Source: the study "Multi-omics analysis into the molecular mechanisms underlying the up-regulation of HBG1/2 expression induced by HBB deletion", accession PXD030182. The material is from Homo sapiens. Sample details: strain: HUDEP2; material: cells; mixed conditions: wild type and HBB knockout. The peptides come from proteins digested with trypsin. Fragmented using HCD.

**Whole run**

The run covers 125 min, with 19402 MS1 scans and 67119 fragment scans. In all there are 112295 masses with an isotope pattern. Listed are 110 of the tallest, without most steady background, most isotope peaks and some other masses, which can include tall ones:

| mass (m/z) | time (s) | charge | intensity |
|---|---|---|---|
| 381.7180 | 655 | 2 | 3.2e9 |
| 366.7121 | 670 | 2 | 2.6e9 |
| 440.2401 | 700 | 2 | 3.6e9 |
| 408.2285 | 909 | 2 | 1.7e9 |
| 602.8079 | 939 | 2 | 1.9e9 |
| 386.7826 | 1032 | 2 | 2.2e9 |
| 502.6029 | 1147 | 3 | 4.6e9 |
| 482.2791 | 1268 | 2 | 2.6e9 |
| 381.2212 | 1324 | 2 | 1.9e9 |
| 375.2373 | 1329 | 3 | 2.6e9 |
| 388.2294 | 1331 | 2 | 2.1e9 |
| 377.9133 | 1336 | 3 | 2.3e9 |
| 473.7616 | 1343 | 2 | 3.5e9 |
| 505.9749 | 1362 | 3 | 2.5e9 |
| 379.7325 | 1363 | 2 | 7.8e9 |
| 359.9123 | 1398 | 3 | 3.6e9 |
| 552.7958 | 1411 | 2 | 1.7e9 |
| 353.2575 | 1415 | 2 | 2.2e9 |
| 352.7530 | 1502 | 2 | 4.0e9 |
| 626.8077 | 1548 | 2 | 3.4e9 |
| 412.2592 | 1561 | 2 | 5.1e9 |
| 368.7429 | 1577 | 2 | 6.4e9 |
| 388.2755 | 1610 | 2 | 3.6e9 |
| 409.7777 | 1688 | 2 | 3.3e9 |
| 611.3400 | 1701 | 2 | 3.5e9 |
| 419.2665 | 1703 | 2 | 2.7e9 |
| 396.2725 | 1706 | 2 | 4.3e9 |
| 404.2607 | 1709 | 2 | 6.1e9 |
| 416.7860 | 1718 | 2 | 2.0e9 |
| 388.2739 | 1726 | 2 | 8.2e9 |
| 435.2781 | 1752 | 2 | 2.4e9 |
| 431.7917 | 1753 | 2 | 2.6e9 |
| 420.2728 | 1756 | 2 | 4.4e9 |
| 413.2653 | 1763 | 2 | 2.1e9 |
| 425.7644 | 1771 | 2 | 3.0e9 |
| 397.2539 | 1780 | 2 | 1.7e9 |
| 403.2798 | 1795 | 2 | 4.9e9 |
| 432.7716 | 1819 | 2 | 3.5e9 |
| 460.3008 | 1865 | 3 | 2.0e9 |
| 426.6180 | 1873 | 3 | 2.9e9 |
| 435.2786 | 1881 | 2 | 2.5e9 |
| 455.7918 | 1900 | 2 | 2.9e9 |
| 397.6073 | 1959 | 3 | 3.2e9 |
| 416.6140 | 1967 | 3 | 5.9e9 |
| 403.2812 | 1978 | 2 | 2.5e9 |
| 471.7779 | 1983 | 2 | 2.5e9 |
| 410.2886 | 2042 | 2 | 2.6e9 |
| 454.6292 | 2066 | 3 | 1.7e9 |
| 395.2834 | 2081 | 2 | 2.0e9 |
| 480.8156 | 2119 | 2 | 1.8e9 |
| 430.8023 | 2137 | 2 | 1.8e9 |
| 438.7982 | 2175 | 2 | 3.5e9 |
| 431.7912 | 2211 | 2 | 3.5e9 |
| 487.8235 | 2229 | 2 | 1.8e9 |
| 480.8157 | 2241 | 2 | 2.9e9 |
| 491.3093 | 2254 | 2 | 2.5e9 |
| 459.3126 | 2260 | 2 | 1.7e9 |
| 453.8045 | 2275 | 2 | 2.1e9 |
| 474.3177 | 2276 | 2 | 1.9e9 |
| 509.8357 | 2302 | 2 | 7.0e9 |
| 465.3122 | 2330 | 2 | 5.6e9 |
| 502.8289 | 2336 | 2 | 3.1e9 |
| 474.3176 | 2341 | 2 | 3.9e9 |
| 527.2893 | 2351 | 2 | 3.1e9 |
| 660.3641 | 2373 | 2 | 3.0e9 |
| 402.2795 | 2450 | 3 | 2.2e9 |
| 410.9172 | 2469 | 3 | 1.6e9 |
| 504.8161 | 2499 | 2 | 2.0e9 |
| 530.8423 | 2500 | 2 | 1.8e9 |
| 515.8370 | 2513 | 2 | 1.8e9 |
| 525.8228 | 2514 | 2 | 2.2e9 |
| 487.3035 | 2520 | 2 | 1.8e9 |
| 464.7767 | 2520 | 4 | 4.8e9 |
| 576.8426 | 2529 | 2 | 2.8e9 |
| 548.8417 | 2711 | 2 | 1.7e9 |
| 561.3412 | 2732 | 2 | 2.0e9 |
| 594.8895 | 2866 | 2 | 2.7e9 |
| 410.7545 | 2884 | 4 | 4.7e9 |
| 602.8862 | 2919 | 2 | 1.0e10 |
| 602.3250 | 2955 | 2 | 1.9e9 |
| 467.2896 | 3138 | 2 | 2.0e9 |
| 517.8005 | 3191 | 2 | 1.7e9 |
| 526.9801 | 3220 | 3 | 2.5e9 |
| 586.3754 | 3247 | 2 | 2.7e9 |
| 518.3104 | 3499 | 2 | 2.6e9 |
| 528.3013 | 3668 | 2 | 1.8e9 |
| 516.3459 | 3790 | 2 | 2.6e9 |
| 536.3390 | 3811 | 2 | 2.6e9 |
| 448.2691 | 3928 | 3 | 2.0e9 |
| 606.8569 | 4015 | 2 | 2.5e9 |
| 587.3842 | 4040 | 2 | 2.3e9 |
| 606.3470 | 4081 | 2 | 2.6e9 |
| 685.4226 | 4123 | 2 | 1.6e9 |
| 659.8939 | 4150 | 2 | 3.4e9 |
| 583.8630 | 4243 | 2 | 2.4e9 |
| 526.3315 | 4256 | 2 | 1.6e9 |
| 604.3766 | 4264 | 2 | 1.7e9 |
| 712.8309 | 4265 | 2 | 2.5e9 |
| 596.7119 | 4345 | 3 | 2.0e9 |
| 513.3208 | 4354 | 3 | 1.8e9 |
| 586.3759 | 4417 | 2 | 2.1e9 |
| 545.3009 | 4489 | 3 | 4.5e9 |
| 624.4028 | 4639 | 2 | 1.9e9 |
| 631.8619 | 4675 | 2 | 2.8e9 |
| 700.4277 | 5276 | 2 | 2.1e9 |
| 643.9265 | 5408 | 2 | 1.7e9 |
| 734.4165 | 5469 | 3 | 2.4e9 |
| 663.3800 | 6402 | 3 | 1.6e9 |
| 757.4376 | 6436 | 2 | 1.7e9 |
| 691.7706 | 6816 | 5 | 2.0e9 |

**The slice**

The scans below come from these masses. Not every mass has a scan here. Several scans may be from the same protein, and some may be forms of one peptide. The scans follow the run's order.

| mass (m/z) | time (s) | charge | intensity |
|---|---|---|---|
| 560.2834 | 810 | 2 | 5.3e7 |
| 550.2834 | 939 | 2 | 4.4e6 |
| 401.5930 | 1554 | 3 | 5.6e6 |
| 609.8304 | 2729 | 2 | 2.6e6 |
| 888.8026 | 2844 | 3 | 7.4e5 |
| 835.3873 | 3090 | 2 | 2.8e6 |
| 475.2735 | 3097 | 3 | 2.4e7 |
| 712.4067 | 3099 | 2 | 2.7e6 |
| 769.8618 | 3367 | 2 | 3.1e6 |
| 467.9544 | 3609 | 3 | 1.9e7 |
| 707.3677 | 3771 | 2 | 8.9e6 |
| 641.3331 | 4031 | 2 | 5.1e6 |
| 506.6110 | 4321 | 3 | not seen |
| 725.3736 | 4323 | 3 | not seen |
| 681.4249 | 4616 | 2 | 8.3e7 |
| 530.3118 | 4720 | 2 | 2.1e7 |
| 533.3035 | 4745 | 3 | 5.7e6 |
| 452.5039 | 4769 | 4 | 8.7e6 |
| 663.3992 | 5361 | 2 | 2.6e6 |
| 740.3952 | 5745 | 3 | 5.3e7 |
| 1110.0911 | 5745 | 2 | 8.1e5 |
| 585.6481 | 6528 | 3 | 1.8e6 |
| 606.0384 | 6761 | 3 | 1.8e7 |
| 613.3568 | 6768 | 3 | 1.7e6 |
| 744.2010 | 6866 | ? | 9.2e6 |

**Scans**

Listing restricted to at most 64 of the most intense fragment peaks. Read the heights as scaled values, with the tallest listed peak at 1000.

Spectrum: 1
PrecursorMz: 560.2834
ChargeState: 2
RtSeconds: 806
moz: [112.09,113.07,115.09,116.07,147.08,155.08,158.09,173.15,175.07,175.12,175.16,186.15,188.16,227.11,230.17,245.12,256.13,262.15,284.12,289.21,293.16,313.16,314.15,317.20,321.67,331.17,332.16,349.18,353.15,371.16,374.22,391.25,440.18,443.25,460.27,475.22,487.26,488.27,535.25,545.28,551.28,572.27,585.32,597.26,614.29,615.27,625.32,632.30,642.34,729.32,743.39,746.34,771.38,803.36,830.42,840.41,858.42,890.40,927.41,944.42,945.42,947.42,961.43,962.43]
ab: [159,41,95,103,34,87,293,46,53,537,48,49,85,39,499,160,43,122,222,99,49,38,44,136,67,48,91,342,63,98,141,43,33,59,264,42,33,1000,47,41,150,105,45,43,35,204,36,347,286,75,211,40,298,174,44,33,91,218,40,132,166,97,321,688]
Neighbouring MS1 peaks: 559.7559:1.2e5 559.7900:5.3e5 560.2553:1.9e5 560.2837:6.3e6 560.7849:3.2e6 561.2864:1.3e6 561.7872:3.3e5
Likeliest peptide: [TMT6plex]-SGNPGESSR
P(correct): 99%
Other contenders: n/a
Source protein: Target of rapamycin complex subunit LST8 (MLST8, Q9BVC4)
Ion assignments:
- 112.09: immonium R-NH3
- 147.08: SS-CO internal
- 155.08: PG internal
- 158.09: y1-NH3+
- 175.07: SS internal
- 175.12: y1+
- 230.17: whole tag
- 245.12: y2-NH3+
- 262.15: y2+
- 284.12: PGE internal
- 289.21: a1+
- 317.20: b1+
- 331.17: y3-H2O+
- 332.16: y3-NH3+
- 349.18: y3+
- 371.16: PGES internal
- 374.22: b2+
- 460.27: a3+
- 488.27: b3+
- 535.25: y5+
- 551.28: precursor-H2O++
- 585.32: b4+
- 614.29: y6-H2O+
- 615.27: y6-NH3+
- 625.32: b5-NH3+
- 632.30: y6+
- 642.34: b5+
- 729.32: y7-NH3+
- 743.39: a6+
- 746.34: y7+
- 771.38: b6+
- 803.36: y8+
- 830.42: a7+
- 840.41: b7-H2O+
- 858.42: b7+

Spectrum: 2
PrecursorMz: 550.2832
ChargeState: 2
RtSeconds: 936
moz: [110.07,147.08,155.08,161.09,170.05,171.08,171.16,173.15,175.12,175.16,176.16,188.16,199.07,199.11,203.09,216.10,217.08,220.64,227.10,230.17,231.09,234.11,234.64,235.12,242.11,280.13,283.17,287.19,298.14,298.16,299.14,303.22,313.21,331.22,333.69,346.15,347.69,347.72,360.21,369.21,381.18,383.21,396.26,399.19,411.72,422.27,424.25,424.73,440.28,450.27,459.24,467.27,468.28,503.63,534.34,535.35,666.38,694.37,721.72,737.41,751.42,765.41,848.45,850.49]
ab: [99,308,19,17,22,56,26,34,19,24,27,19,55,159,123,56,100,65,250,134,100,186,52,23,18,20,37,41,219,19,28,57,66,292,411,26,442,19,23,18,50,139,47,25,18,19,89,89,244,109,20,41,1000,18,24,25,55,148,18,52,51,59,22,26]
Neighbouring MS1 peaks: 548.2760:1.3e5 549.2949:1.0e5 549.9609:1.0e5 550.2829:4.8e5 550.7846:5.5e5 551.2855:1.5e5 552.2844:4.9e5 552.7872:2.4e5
Likeliest peptide: [TMT6plex]-THPEATSQ
P(correct): 85%
Other contenders: something else - 15%
Source protein: Zinc finger and SCAN domain-containing protein 5A (ZSCAN5A, Q9BUG6)
Ion assignments:
- 110.07: immonium H
- 147.08: y1+
- 199.11: PE-CO internal
- 216.10: y2-H2O+
- 217.08: y2-NH3+
- 227.10: PE internal
- 230.17: whole tag
- 234.11: y2+
- 235.12: HP internal
- 280.13: PEA-H2O internal
- 298.14: PEA internal
- 303.22: a1+
- 331.22: b1+
- 347.69: b4++
- 383.21: b5++
- 399.19: PEAT internal
- 424.73: b6-H2O++
- 440.28: a2+
- 450.27: b2-H2O+
- 468.28: b2+
- 666.38: a4+
- 694.37: b4+
- 737.41: a5+
- 765.41: b5+
- 848.45: b6-H2O+

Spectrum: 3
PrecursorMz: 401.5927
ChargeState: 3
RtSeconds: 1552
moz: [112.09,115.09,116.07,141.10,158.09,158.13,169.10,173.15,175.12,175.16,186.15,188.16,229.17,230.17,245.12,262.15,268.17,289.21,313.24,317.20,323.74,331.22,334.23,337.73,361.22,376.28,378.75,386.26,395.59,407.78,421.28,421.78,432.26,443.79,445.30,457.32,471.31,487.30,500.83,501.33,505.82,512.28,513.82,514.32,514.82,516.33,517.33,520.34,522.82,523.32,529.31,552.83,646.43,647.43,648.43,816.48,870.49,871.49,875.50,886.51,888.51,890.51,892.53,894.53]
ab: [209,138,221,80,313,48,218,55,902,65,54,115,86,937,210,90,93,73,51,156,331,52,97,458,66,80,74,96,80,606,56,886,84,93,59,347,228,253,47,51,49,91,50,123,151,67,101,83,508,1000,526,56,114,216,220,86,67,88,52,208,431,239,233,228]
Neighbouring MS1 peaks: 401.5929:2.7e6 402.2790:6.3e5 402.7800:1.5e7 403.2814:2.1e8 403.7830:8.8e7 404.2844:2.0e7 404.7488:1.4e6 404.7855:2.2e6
Likeliest peptide: [TMT6plex]-SK[TMT6plex]PAVSR
P(correct): 99%
Other contenders: n/a
Source protein: Disks large-associated protein 4 (DLGAP4, Q9Y2H0)
Ion assignments:
- 112.09: immonium R-NH3
- 158.09: y1-NH3+
- 175.12: y1+
- 230.17: whole tag
- 245.12: y2-NH3+
- 262.15: y2+
- 268.17: PAV internal
- 289.21: a1+
- 317.20: b1+
- 337.73: b2++
- 361.22: y3+
- 386.26: b3++
- 395.59: precursor-H2O+++
- 421.78: b4++
- 432.26: y4+
- 443.79: y6++
- 471.31: b5++
- 505.82: b6-H2O++
- 512.28: y5-NH3+
- 529.31: y5+

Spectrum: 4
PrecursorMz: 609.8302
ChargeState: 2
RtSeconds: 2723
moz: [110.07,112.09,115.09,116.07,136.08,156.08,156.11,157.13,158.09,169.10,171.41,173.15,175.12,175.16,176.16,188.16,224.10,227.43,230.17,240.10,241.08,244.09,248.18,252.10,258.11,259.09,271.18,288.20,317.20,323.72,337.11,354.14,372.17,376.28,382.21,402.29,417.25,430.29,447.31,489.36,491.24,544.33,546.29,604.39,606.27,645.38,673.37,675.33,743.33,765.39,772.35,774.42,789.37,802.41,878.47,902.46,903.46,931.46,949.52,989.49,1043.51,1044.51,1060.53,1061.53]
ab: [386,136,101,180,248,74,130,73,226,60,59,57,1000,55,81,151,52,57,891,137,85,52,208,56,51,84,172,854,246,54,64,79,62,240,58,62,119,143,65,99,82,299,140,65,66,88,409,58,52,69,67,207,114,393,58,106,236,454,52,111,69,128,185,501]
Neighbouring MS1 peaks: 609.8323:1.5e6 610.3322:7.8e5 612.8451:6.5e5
Likeliest peptide: [TMT6plex]-SLNEEEIR
P(correct): 99%
Other contenders: n/a
Source protein: Syntenin-1 (SDCBP, O00560)
Ion assignments:
- 112.09: immonium R-NH3
- 158.09: y1-NH3+
- 175.12: y1+
- 230.17: whole tag
- 241.08: EE-H2O internal
- 244.09: NE internal
- 259.09: EE internal
- 271.18: y2-NH3+
- 288.20: y2+
- 317.20: b1+
- 402.29: a2+
- 417.25: y3+
- 430.29: b2+
- 544.33: b3+
- 546.29: y4+
- 645.38: a4+
- 673.37: b4+
- 675.33: y5+
- 772.35: y6-NH3+
- 774.42: a5+
- 789.37: y6+
- 802.41: b5+
- 902.46: y7+
- 903.46: a6+
- 931.46: b6+

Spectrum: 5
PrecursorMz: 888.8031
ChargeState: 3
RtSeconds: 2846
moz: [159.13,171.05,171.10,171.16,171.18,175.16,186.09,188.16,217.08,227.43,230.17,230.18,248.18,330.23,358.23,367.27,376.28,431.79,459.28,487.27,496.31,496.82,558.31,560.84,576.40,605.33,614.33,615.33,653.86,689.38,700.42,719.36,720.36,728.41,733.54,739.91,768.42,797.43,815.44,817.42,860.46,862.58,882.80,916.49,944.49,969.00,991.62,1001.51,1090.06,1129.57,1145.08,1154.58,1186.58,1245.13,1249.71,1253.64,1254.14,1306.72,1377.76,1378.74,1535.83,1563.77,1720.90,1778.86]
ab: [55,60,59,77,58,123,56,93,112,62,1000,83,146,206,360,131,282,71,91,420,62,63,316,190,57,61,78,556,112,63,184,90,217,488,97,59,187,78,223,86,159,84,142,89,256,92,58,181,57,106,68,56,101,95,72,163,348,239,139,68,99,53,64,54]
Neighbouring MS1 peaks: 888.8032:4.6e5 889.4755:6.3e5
Likeliest peptide: [TMT6plex]-QEAGISEGQGTAGEEEEK[TMT6plex]K[TMT6plex]
P(correct): 99%
Other contenders: n/a
Source protein: Density-regulated protein (DENR, O43583)
Ion assignments:
- 186.09: GQ internal
- 217.08: SE internal
- 230.17: whole tag
- 330.23: a1+
- 358.23: b1+
- 367.27: y2++
- 376.28: y1+
- 431.79: y3++
- 459.28: a2+
- 487.27: b2+
- 496.31: y4++
- 496.82: y4++ M+1
- 558.31: b3+
- 560.84: y5++
- 615.33: b4+
- 653.86: y7++
- 689.38: y8++
- 700.42: a5+
- 728.41: b5+
- 733.54: y2+
- 739.91: y9++
- 768.42: y10++
- 797.43: b6-H2O+
- 815.44: b6+
- 862.58: y3+
- 882.80: precursor-H2O+++
- 916.49: a7+
- 944.49: b7+
- 969.00: y14++
- 991.62: y4+
- 1001.51: b8+
- 1129.57: b9+
- 1145.08: b18++
- 1186.58: b10+
- 1249.71: y6+
- 1306.72: y7+
- 1377.76: y8+
- 1535.83: y10+
- 1720.90: y12+

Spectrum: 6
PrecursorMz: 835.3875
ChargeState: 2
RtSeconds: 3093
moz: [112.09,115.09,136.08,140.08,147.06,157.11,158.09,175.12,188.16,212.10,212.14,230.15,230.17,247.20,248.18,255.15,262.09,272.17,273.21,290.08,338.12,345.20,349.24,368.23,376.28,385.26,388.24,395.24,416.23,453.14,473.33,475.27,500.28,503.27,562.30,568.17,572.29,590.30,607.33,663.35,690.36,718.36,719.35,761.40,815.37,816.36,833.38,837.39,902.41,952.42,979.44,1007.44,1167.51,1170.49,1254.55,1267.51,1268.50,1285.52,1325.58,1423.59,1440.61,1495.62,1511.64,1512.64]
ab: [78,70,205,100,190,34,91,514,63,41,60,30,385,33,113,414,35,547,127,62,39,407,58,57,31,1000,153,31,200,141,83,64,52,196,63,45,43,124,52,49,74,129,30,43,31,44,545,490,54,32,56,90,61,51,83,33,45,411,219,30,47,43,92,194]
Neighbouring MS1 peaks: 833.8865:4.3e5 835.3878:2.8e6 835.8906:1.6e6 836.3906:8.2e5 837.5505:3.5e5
Likeliest peptide: [+229.1629]-DASSQDC[+71.0371]YDIPR
P(correct): 90%
Other contenders: n/a
Source protein: GRB2-associated-binding protein 1 (GAB1, Q13480)
Ion assignments:
- 112.09: immonium R-NH3
- 136.08: immonium Y
- 157.11: y1-H2O+
- 158.09: y1-NH3+
- 175.12: y1+
- 230.17: whole tag
- 255.15: y2-NH3+
- 262.09: DC[+71.0371]-CO internal
- 272.17: y2+
- 290.08: DC[+71.0371] internal
- 338.12: C[+71.0371]Y internal
- 345.20: b1+
- 368.23: y3-NH3+
- 385.26: y3+
- 388.24: a2+
- 416.23: b2+
- 453.14: DC[+71.0371]Y internal
- 475.27: a3+
- 500.28: y4+
- 503.27: b3+
- 562.30: a4+
- 568.17: DC[+71.0371]YD internal
- 572.29: b4-H2O+
- 590.30: b4+
- 663.35: y5+
- 690.36: a5+
- 718.36: b5+
- 815.37: b6-H2O+
- 816.36: b6-NH3+
- 833.38: b6+
- 837.39: y6+
- 952.42: y7+
- 979.44: a7+
- 1007.44: b7+
- 1167.51: y9+
- 1170.49: b8+
- 1254.55: y10+
- 1267.51: b9-H2O+
- 1268.50: b9-NH3+
- 1285.52: b9+
- 1325.58: y11+

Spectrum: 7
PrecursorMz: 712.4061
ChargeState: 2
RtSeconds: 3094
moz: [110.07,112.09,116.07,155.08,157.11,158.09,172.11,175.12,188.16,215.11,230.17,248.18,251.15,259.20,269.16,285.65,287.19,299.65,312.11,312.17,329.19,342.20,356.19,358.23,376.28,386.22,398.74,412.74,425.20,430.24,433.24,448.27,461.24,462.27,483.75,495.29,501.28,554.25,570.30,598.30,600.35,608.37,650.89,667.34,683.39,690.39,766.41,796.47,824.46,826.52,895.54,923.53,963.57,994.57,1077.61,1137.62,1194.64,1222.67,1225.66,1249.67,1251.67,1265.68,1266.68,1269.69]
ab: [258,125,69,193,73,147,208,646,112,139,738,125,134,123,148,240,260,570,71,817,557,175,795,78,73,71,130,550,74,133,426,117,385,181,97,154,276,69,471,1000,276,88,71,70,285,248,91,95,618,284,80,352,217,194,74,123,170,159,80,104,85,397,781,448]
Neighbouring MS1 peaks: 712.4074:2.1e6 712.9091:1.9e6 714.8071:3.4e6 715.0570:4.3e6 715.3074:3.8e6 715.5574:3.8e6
Likeliest peptide: [+229.1629]-GC[+71.0371]HLLVATPGR
P(correct): 90%
Other contenders: n/a
Source protein: ATP-dependent RNA helicase DDX3X (DDX3X, O00571) (or a close relative)
Ion assignments:
- 110.07: immonium H
- 112.09: immonium R-NH3
- 155.08: PG internal
- 157.11: y1-H2O+
- 158.09: y1-NH3+
- 175.12: y1+
- 215.11: y2-NH3+
- 230.17: whole tag
- 251.15: HL internal
- 259.20: a1+
- 287.19: b1+
- 312.11: C[+71.0371]H internal
- 312.17: y3-NH3+
- 329.19: y3+
- 412.74: b5++
- 425.20: C[+71.0371]HL internal
- 430.24: y4+
- 433.24: a2+
- 461.24: b2+
- 462.27: b6++
- 501.28: y5+
- 570.30: a3+
- 598.30: b3+
- 600.35: y6+
- 796.47: a5+
- 824.46: b5+
- 826.52: y8+
- 895.54: a6+
- 923.53: b6+
- 963.57: y9+
- 994.57: b7+
- 1077.61: b8-H2O+
- 1137.62: y10+

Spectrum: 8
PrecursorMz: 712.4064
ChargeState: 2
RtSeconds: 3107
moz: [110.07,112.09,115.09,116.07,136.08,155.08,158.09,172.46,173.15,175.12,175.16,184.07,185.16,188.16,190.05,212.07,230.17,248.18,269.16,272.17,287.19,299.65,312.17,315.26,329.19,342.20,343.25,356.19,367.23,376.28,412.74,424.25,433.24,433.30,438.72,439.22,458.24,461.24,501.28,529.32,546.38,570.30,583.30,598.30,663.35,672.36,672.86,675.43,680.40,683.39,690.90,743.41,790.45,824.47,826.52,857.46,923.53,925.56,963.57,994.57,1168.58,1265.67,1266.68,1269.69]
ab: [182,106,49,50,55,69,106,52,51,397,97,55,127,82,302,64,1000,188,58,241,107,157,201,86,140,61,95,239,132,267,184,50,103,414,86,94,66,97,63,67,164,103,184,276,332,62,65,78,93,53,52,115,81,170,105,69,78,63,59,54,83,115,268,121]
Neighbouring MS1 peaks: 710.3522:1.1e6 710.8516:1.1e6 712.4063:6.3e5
Same precursor as scan 7 and at about the same time. Shared peaks include scan 7's b5++, b6+, b7+, y1+, y3+, y5+, y8+ and y9+.
Likeliest peptide: [+229.1629]-GC[+71.0371]HLLVATPGR
P(correct): 90%
Other contenders: n/a
Source protein: ATP-dependent RNA helicase DDX3X (DDX3X, O00571) (or a close relative)
Ion assignments:
- 110.07: immonium H
- 112.09: immonium R-NH3
- 158.09: y1-NH3+
- 175.12: y1+
- 230.17: whole tag
- 287.19: b1+
- 312.17: y3-NH3+
- 329.19: y3+
- 412.74: b5++
- 433.24: a2+
- 461.24: b2+
- 501.28: y5+
- 570.30: a3+
- 598.30: b3+
- 824.47: b5+
- 826.52: y8+
- 923.53: b6+
- 963.57: y9+
- 994.57: b7+

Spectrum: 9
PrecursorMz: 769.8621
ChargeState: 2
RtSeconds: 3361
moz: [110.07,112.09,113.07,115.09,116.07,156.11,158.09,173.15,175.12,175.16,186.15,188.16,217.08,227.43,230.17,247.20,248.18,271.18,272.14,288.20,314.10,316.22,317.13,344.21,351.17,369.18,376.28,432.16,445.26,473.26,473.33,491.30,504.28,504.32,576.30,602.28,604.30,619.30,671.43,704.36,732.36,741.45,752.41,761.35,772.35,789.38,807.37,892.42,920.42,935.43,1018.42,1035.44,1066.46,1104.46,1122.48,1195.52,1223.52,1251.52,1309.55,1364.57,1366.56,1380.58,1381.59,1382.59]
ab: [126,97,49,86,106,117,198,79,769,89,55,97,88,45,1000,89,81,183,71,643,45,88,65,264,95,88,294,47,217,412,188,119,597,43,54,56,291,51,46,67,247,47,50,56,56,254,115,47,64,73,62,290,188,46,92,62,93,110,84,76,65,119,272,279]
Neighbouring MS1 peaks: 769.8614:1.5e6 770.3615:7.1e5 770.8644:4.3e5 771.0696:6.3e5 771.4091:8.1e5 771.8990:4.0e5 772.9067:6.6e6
Likeliest peptide: [TMT6plex]-NEMQGMDSELR
P(correct): 99%
Other contenders: n/a
Source protein: Endoribonuclease Dicer (DICER1, Q9UPY3)
Ion assignments:
- 112.09: immonium R-NH3
- 158.09: y1-NH3+
- 175.12: y1+
- 217.08: SE internal
- 230.17: whole tag
- 271.18: y2-NH3+
- 288.20: y2+
- 316.22: a1+
- 317.13: MQG internal
- 344.21: b1+
- 432.16: QGMD internal
- 445.26: a2+
- 473.26: b2+
- 504.28: y4+
- 576.30: a3+
- 602.28: y5-NH3+
- 604.30: b3+
- 619.30: y5+
- 704.36: a4+
- 732.36: b4+
- 761.35: precursor-NH3++
- 772.35: b5-NH3+
- 789.38: b5+
- 807.37: y7+
- 892.42: a6+
- 920.42: b6+
- 935.43: y8+
- 1018.42: b7-NH3+
- 1035.44: b7+
- 1066.46: y9+
- 1104.46: b8-H2O+
- 1122.48: b8+
- 1195.52: y10+
- 1223.52: a9+
- 1251.52: b9+

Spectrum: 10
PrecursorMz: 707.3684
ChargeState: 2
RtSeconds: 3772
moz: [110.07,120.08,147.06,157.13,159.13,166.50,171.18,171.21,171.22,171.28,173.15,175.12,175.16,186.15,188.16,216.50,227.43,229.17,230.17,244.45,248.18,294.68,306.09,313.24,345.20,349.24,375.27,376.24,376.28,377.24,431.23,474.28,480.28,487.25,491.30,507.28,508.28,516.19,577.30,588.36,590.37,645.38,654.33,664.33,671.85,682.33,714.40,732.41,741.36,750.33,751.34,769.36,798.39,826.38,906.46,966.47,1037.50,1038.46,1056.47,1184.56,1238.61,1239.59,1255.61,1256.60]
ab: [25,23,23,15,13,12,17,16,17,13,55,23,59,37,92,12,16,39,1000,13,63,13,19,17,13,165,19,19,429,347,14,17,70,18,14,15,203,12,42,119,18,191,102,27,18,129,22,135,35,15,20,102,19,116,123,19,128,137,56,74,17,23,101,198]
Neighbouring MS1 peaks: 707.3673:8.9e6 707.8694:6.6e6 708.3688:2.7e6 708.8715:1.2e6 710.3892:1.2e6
Likeliest peptide: [+229.1629]-FMC[+71.0371]SGPDK[+229.1629]
P(correct): 90%
Other contenders: n/a
Source protein: Nonsense-mediated mRNA decay factor SMG8 (SMG8, Q8ND04)
Ion assignments:
- 120.08: immonium F
- 230.17: whole tag
- 306.09: MC[+71.0371] internal
- 349.24: a1+
- 376.28: y1+
- 377.24: b1+
- 474.28: y2-NH3+
- 480.28: a2+
- 491.30: y2+
- 508.28: b2+
- 588.36: y3+
- 645.38: y4+
- 654.33: a3+
- 682.33: b3+
- 714.40: y5-H2O+
- 732.41: y5+
- 741.36: a4+
- 751.34: b4-H2O+
- 769.36: b4+
- 798.39: a5+
- 826.38: b5+
- 906.46: y6+
- 1037.50: y7+
- 1038.46: b7+

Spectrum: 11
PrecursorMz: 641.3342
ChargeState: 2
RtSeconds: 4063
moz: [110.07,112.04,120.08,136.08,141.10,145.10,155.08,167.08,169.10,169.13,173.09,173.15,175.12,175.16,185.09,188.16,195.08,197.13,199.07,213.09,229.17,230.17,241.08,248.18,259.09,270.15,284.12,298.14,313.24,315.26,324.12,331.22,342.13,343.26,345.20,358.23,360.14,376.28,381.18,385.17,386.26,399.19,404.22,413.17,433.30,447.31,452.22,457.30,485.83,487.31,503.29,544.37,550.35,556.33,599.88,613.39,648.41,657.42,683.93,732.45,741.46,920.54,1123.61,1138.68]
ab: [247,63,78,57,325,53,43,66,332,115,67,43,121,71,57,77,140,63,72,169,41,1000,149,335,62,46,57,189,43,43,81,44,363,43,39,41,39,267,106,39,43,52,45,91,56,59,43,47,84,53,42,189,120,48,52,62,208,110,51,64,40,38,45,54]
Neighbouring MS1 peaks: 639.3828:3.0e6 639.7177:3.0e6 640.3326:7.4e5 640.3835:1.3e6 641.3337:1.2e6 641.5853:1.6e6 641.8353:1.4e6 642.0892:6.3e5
Likeliest peptide: no confident match

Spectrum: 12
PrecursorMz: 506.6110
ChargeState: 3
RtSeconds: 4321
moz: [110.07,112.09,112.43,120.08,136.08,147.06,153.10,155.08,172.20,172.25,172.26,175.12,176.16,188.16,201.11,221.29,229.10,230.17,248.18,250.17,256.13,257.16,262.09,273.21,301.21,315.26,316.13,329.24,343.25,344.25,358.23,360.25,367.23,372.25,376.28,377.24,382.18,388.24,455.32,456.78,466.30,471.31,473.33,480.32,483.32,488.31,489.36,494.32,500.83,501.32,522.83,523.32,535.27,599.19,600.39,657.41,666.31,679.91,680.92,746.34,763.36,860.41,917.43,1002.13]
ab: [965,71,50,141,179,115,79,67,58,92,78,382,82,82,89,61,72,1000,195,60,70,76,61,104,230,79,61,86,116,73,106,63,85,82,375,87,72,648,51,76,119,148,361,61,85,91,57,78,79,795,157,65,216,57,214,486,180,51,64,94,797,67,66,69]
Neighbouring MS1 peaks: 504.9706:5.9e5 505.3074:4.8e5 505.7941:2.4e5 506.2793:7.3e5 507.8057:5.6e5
Likeliest peptide: [+229.1629]-ASIVGPPMSC[+71.0371]VR via the M+1 peak
P(correct): 90%
Other contenders: n/a
Source protein: Endoribonuclease Dicer (DICER1, Q9UPY3)
Ion assignments:
- 112.09: immonium R-NH3
- 155.08: GP internal
- 175.12: y1+
- 201.11: PM-CO internal
- 229.10: PM internal
- 230.17: whole tag
- 257.16: y2-NH3+
- 262.09: SC[+71.0371] internal
- 273.21: a1+
- 301.21: b1+
- 316.13: PMS internal
- 360.25: a2+
- 382.18: y6++
- 388.24: b2+
- 473.33: a3+
- 483.32: b3-H2O+
- 501.32: b3+
- 535.27: y4+
- 600.39: b4+
- 657.41: b5+
- 666.31: y5+
- 746.34: y6-NH3+
- 763.36: y6+
- 860.41: y7+
- 917.43: y8+

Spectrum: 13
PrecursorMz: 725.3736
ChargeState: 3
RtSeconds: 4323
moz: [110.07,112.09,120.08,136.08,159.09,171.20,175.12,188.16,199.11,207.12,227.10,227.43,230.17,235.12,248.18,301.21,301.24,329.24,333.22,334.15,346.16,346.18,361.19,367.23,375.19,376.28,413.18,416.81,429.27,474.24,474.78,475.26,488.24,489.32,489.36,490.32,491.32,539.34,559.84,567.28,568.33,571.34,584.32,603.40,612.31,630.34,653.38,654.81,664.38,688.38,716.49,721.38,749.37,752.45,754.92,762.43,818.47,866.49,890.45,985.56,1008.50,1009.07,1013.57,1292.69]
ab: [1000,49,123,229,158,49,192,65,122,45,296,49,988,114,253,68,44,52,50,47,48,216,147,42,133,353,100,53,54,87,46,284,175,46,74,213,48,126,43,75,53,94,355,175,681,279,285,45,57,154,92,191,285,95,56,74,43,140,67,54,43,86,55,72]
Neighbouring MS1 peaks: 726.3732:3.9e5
Likeliest peptide: [TMT6plex]-MNHHPEWFNVYNK[TMT6plex]
P(correct): 99%
Other contenders: n/a
Source protein: Pterin-4-alpha-carbinolamine dehydratase 2 (PCBD2, Q9H0N5)
Ion assignments:
- 110.07: immonium H
- 120.08: immonium F
- 136.08: immonium Y
- 159.09: immonium W
- 199.11: PE-CO internal
- 207.12: HP-CO internal
- 227.10: PE internal
- 230.17: whole tag
- 235.12: HP internal
- 333.22: a1+
- 334.15: WF internal
- 361.19: FNV internal
- 375.19: b4++
- 376.28: y1+
- 413.18: PEW internal
- 475.26: b2+
- 488.24: b6++
- 490.32: y2+
- 584.32: a3+
- 612.31: b3+
- 653.38: y3+
- 654.81: b8++
- 721.38: a4+
- 749.37: b4+
- 752.45: y4+
- 866.49: y5+
- 1013.57: y6+

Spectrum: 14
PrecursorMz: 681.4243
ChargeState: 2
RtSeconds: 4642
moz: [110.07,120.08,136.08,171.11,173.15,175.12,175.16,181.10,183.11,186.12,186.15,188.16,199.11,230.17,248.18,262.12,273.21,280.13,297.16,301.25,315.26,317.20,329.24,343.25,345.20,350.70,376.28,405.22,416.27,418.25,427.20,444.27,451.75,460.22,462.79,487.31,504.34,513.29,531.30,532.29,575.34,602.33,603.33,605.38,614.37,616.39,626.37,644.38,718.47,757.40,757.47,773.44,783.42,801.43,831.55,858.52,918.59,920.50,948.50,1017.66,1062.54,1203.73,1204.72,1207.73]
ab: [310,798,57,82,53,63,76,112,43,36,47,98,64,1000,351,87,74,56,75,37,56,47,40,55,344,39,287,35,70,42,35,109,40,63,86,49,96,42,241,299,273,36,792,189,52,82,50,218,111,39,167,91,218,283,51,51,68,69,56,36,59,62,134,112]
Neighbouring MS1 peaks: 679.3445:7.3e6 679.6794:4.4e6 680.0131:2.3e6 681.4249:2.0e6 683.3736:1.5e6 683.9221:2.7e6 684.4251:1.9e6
Likeliest peptide: [TMT6plex]-DVSLLTQK[TMT6plex]
P(correct): 99%
Other contenders: n/a
Source protein: Carboxymethylenebutenolidase homolog (CMBL, Q96DG6)
Ion assignments:
- 230.17: whole tag
- 317.20: a1+
- 345.20: b1+
- 376.28: y1+
- 444.27: b2+
- 487.31: y2-NH3+
- 504.34: y2+
- 513.29: b3-H2O+
- 531.30: b3+
- 605.38: y3+
- 616.39: a4+
- 626.37: b4-H2O+
- 644.38: b4+
- 718.47: y4+
- 757.47: b5+
- 831.55: y5+
- 858.52: b6+
- 918.59: y6+
- 1017.66: y7+

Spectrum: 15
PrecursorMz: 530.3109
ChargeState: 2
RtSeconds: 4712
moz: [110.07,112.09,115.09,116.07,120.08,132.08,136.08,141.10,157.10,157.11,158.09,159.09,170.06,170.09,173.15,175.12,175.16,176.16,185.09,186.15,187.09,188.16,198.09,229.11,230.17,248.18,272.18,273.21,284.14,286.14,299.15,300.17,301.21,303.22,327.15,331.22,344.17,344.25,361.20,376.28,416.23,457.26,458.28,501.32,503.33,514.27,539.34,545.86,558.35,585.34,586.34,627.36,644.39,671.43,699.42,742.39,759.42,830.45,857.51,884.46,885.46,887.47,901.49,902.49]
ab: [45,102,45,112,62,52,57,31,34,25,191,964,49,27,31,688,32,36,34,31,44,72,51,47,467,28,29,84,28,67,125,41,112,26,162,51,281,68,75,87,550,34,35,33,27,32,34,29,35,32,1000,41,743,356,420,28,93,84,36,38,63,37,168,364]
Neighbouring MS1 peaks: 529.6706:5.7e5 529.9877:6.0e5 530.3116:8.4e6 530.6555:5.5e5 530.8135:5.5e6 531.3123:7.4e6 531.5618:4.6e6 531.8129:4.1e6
Likeliest peptide: [TMT6plex]-ADLGLWR
P(correct): 95%
Other contenders: n/a
Source protein: E3 ubiquitin-protein ligase TRIP12 (TRIP12, Q14669)
Ion assignments:
- 112.09: immonium R-NH3
- 157.11: y1-H2O+
- 158.09: y1-NH3+
- 159.09: immonium W
- 175.12: y1+
- 230.17: whole tag
- 272.18: LW-CO internal
- 273.21: a1+
- 286.14: DLG internal
- 300.17: LW internal
- 301.21: b1+
- 344.17: y2-NH3+
- 361.20: y2+
- 416.23: b2+
- 457.26: y3-NH3+
- 501.32: a3+
- 558.35: a4+
- 586.34: b4+
- 627.36: y5-NH3+
- 644.39: y5+
- 671.43: a5+
- 699.42: b5+
- 742.39: y6-NH3+
- 759.42: y6+

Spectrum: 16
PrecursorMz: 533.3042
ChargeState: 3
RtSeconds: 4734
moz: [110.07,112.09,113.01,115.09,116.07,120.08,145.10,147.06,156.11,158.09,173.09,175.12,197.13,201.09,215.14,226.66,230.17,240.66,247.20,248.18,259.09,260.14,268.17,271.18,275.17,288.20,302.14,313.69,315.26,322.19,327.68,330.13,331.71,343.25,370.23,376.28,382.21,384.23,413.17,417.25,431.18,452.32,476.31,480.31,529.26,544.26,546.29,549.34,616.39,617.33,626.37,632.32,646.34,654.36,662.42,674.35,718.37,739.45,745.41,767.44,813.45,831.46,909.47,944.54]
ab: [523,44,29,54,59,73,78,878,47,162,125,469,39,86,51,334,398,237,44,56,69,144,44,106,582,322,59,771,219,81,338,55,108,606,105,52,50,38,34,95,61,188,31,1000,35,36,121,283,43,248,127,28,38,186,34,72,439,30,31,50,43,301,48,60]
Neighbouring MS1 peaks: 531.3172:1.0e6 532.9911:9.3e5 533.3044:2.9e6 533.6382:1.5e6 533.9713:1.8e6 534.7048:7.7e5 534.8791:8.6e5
Likeliest peptide: [+229.1629]-LHC[+71.0371]LLTAEELR
P(correct): 90%
Other contenders: n/a
Source protein: Endoribonuclease Dicer (DICER1, Q9UPY3)
Ion assignments:
- 110.07: immonium H
- 112.09: immonium R-NH3
- 145.10: TA-CO internal
- 158.09: y1-NH3+
- 173.09: TA internal
- 175.12: y1+
- 197.13: LT-H2O internal
- 201.09: AE internal
- 215.14: LT internal
- 230.17: whole tag
- 240.66: b2++
- 259.09: EE internal
- 271.18: y2-NH3+
- 288.20: y2+
- 302.14: TAE internal
- 315.26: a1+
- 327.68: b3++
- 330.13: AEE internal
- 343.25: b1+
- 384.23: b4++
- 417.25: y3+
- 431.18: TAEE internal
- 452.32: a2+
- 480.31: b2+
- 529.26: y4-NH3+
- 546.29: y4+
- 617.33: y5+
- 626.37: a3+
- 654.36: b3+
- 718.37: y6+
- 739.45: a4+
- 767.44: b4+
- 813.45: y7-H2O+
- 831.46: y7+
- 944.54: y8+

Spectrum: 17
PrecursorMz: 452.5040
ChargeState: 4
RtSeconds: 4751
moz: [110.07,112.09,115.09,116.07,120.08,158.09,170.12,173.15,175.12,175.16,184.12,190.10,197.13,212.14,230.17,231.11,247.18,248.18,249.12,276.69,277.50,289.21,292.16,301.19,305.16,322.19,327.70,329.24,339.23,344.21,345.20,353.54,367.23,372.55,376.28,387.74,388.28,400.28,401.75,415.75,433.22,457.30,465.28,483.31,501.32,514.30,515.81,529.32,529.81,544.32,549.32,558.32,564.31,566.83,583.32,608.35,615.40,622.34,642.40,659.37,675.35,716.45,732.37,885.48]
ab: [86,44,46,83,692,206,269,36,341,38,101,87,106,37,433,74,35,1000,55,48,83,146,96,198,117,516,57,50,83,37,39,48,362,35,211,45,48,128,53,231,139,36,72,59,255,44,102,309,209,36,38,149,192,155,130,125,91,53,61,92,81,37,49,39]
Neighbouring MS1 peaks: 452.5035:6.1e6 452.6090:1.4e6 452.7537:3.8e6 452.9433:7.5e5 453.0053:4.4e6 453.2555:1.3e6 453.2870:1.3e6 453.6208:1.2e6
Likeliest peptide: no confident match

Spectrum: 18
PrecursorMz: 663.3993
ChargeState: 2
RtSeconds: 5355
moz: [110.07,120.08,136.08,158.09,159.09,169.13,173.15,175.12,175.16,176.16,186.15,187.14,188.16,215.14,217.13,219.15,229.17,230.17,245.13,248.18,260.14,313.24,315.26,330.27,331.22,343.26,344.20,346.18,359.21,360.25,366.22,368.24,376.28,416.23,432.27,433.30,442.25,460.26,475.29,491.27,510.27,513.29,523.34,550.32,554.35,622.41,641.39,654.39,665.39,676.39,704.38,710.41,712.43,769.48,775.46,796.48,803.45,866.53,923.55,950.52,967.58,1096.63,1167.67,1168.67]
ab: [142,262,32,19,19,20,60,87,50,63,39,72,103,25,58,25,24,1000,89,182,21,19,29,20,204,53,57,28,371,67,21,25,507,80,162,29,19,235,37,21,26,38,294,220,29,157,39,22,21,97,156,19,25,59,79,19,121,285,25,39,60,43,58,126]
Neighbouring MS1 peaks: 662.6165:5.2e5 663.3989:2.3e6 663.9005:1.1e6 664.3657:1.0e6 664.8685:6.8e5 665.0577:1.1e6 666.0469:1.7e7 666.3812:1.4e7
Likeliest peptide: [TMT6plex]-ETPFVFK[TMT6plex]
P(correct): 99%
Other contenders: n/a
Source protein: Endoribonuclease Dicer (DICER1, Q9UPY3)
Ion assignments:
- 120.08: immonium F
- 217.13: PF-CO internal
- 230.17: whole tag
- 245.13: PF internal
- 331.22: a1+
- 344.20: PFV internal
- 346.18: TPF internal
- 359.21: b1+
- 376.28: y1+
- 432.27: a2+
- 442.25: b2-H2O+
- 460.26: b2+
- 475.29: y6-H2O++
- 491.27: PFVF internal
- 523.34: y2+
- 622.41: y3+
- 654.39: precursor-H2O++
- 676.39: a4+
- 704.38: b4+
- 769.48: y4+
- 775.46: a5+
- 803.45: b5+
- 866.53: y5+
- 950.52: b6+
- 967.58: y6+

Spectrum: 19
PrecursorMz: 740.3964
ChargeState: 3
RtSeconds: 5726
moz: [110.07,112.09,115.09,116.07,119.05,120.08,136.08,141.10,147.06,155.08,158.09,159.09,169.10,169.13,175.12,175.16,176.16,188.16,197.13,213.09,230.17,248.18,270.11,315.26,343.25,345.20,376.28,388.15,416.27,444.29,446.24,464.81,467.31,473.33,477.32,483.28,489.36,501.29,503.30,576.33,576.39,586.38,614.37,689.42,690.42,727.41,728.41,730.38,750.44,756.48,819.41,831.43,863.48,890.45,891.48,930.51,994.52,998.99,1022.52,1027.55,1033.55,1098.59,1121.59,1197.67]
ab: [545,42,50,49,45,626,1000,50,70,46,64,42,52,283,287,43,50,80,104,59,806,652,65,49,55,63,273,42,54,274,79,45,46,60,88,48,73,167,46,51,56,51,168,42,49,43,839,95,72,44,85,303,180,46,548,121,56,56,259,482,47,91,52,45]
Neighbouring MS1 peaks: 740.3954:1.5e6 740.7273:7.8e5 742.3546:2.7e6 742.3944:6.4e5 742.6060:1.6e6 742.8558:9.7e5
Likeliest peptide: [TMT6plex]-PSSINYMVAPVTGNDVGIR
P(correct): 99%
Other contenders: n/a
Source protein: Syntenin-1 (SDCBP, O00560)
Ion assignments:
- 112.09: immonium R-NH3
- 136.08: immonium Y
- 141.10: AP-CO internal
- 158.09: y1-NH3+
- 169.10: AP internal
- 169.13: PV-CO internal
- 175.12: y1+
- 197.13: PV internal
- 230.17: whole tag
- 388.15: TGND internal
- 444.29: y4+
- 483.28: b3-H2O+
- 501.29: b3+
- 586.38: a4+
- 614.37: b4+
- 728.41: b5+
- 730.38: y7+
- 831.43: y8+
- 863.48: a6+
- 891.48: b6+
- 930.51: y9+
- 994.52: a7+
- 1022.52: b7+
- 1027.55: y10+
- 1098.59: y11+
- 1121.59: b8+
- 1197.67: y12+

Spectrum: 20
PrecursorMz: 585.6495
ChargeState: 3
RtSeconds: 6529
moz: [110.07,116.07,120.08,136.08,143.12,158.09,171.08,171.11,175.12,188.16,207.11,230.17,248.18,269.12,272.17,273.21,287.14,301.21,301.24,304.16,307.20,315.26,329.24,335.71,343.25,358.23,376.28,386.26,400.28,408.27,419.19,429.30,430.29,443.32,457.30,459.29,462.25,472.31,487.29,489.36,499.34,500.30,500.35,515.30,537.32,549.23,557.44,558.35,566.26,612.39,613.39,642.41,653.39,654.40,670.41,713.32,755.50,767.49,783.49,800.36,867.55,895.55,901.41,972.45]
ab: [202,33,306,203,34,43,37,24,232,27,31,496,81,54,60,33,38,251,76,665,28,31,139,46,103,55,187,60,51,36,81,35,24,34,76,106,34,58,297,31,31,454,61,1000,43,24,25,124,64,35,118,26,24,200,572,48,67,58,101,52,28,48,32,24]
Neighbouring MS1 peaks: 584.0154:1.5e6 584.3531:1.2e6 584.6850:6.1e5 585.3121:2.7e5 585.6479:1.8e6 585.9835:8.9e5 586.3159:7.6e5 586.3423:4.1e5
Likeliest peptide: [TMT6plex]-VGNLGLATSFFN[Deamidated]ER
P(correct): 99%
Other contenders: n/a
Source protein: ATP-dependent RNA helicase DDX3X (DDX3X, O00571)
Ion assignments:
- 120.08: immonium F
- 143.12: LG-CO internal
- 158.09: y1-NH3+
- 171.11: LG internal
- 175.12: y1+
- 230.17: whole tag
- 287.14: y2-NH3+
- 301.24: a1+
- 304.16: y2+
- 329.24: b1+
- 386.26: b2+
- 419.19: y3+
- 472.31: a3+
- 500.30: b3+
- 549.23: y4-NH3+
- 566.26: y4+
- 613.39: b4+
- 642.41: a5+
- 670.41: b5+
- 713.32: y5+
- 755.50: a6+
- 783.49: b6+
- 800.36: y6+
- 901.41: y7+
- 972.45: y8+

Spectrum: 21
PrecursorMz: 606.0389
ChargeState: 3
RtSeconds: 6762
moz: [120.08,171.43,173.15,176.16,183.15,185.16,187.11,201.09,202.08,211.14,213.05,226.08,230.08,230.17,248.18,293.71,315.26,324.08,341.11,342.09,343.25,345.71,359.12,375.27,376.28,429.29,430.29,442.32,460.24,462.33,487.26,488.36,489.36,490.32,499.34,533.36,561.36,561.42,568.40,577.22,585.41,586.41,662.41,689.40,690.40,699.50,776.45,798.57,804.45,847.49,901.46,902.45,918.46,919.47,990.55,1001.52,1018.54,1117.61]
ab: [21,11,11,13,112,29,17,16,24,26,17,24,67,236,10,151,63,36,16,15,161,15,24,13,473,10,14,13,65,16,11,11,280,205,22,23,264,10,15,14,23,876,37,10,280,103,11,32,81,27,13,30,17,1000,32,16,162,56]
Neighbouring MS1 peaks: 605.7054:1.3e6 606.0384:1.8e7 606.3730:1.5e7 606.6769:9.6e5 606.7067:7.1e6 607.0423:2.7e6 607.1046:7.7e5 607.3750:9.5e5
Likeliest peptide: [TMT6plex]-IFAENDVVIPLK[TMT6plex]
P(correct): 99%
Other contenders: n/a
Source protein: Carboxymethylenebutenolidase homolog (CMBL, Q96DG6)
Ion assignments:
- 120.08: immonium F
- 183.15: IP-CO internal
- 201.09: AE internal
- 202.08: ND-CO internal
- 211.14: IP internal
- 230.08: ND internal
- 230.17: whole tag
- 293.71: y3++
- 315.26: a1+
- 341.11: END-H2O internal
- 343.25: b1+
- 359.12: END internal
- 376.28: y1+
- 462.33: a2+
- 489.36: y2+
- 490.32: b2+
- 533.36: a3+
- 561.36: b3+
- 568.40: y3-H2O+
- 586.41: y3+
- 662.41: a4+
- 690.40: b4+
- 699.50: y4+
- 776.45: a5+
- 798.57: y5+
- 804.45: b5+
- 901.46: b6-H2O+
- 902.45: b6-NH3+
- 919.47: b6+
- 990.55: a7+
- 1001.52: b7-NH3+
- 1018.54: b7+
- 1117.61: b8+

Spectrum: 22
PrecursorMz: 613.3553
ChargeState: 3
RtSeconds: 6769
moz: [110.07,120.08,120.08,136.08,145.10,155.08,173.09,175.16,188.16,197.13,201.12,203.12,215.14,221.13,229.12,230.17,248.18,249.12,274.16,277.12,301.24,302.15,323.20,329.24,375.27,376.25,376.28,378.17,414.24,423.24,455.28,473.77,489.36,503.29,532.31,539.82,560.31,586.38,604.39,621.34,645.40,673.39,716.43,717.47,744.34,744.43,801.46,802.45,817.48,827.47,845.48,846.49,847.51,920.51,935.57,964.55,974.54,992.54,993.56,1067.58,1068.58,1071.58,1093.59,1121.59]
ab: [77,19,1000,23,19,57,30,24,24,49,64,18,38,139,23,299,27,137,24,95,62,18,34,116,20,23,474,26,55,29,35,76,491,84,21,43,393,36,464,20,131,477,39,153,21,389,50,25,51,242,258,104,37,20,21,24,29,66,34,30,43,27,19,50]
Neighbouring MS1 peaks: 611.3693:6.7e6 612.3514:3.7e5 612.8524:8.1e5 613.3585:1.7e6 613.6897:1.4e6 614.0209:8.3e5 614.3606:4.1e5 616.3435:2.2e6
Likeliest peptide: [+229.1629]-VC[+71.0371]GLATFEIDLK[+229.1629]
P(correct): 90%
Other contenders: n/a
Source protein: Density-regulated protein (DENR, O43583)
Ion assignments:
- 120.08: immonium F
- 145.10: AT-CO internal
- 155.08: AT-H2O internal
- 173.09: AT internal
- 201.12: ID-CO internal
- 221.13: TF-CO internal
- 229.12: ID internal
- 230.17: whole tag
- 249.12: TF internal
- 277.12: FE internal
- 301.24: a1+
- 329.24: b1+
- 376.28: y1+
- 378.17: TFE internal
- 489.36: y2+
- 503.29: b2+
- 532.31: a3+
- 560.31: b3+
- 586.38: y3-H2O+
- 604.39: y3+
- 645.40: a4+
- 673.39: b4+
- 716.43: a5+
- 717.47: y4+
- 744.43: b5+
- 817.48: a6+
- 827.47: b6-H2O+
- 845.48: b6+
- 964.55: a7+
- 974.54: b7-H2O+
- 992.54: b7+
- 1093.59: a8+
- 1121.59: b8+

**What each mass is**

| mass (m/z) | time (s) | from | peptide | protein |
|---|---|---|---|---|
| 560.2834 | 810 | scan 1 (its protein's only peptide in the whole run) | [TMT6plex]-SGNPGESSR | MLST8 (rests on one peptide) |
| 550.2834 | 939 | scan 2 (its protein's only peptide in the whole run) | [TMT6plex]-THPEATSQ | ZSCAN5A (rests on one peptide) |
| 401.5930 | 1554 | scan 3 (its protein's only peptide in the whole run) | [TMT6plex]-SK[TMT6plex]PAVSR | DLGAP4 (rests on one peptide) |
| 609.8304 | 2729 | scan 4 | [TMT6plex]-SLNEEEIR | SDCBP |
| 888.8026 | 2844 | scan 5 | [TMT6plex]-QEAGISEGQGTAGEEEEK[TMT6plex]K[TMT6plex] | DENR |
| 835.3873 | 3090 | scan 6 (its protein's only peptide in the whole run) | [+229.1629]-DASSQDC[+71.0371]YDIPR | GAB1 (rests on one peptide) |
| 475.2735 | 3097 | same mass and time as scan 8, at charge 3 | [+229.1629]-GC[+71.0371]HLLVATPGR | DDX3X (or a close relative) |
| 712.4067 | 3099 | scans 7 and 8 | [+229.1629]-GC[+71.0371]HLLVATPGR | DDX3X (or a close relative) |
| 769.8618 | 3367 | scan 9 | [TMT6plex]-NEMQGMDSELR | DICER1 |
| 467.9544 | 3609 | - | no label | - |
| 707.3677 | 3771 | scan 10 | [+229.1629]-FMC[+71.0371]SGPDK[+229.1629] | SMG8 |
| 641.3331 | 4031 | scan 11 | no label | - |
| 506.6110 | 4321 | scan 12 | [+229.1629]-ASIVGPPMSC[+71.0371]VR via the M+1 peak | DICER1 |
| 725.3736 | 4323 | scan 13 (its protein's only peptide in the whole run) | [TMT6plex]-MNHHPEWFNVYNK[TMT6plex] | PCBD2 (rests on one peptide) |
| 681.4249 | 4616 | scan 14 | [TMT6plex]-DVSLLTQK[TMT6plex] | CMBL |
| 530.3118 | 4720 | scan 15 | [TMT6plex]-ADLGLWR | TRIP12 |
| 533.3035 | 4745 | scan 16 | [+229.1629]-LHC[+71.0371]LLTAEELR | DICER1 |
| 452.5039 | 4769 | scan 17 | no label | - |
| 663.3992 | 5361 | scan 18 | [TMT6plex]-ETPFVFK[TMT6plex] | DICER1 |
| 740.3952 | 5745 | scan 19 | [TMT6plex]-PSSINYMVAPVTGNDVGIR | SDCBP |
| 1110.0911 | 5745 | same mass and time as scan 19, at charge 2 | [TMT6plex]-PSSINYMVAPVTGNDVGIR | SDCBP |
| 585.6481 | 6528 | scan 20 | [TMT6plex]-VGNLGLATSFFN[Deamidated]ER | DDX3X |
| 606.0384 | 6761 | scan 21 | [TMT6plex]-IFAENDVVIPLK[TMT6plex] | CMBL |
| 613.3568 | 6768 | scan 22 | [+229.1629]-VC[+71.0371]GLATFEIDLK[+229.1629] | DENR |
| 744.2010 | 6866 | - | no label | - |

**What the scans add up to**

- Scans 4 and 19: 2 peptides of Syntenin-1 (SDCBP, O00560). These scans cover residues 60-67 and 86-104 of its 298 residues.
- Scans 5 and 22: 2 peptides of Density-regulated protein (DENR, O43583). These scans cover residues 76-94 and 131-142 of its 198 residues.
- Scans 7, 8 and 20: 2 peptides of ATP-dependent RNA helicase DDX3X (DDX3X, O00571). These scans cover residues 316-326 and 535-548 of its 662 residues. 1 of the peptides could also come from a close relative.
- Scans 9, 12, 16 and 18: 4 peptides of Endoribonuclease Dicer (DICER1, Q9UPY3). These scans cover residues 677-688, 917-923, 1061-1071 and 1780-1790 of its 1922 residues.
- Scans 14 and 21: 2 peptides of Carboxymethylenebutenolidase homolog (CMBL, Q96DG6). These scans cover residues 174-193 of its 245 residues.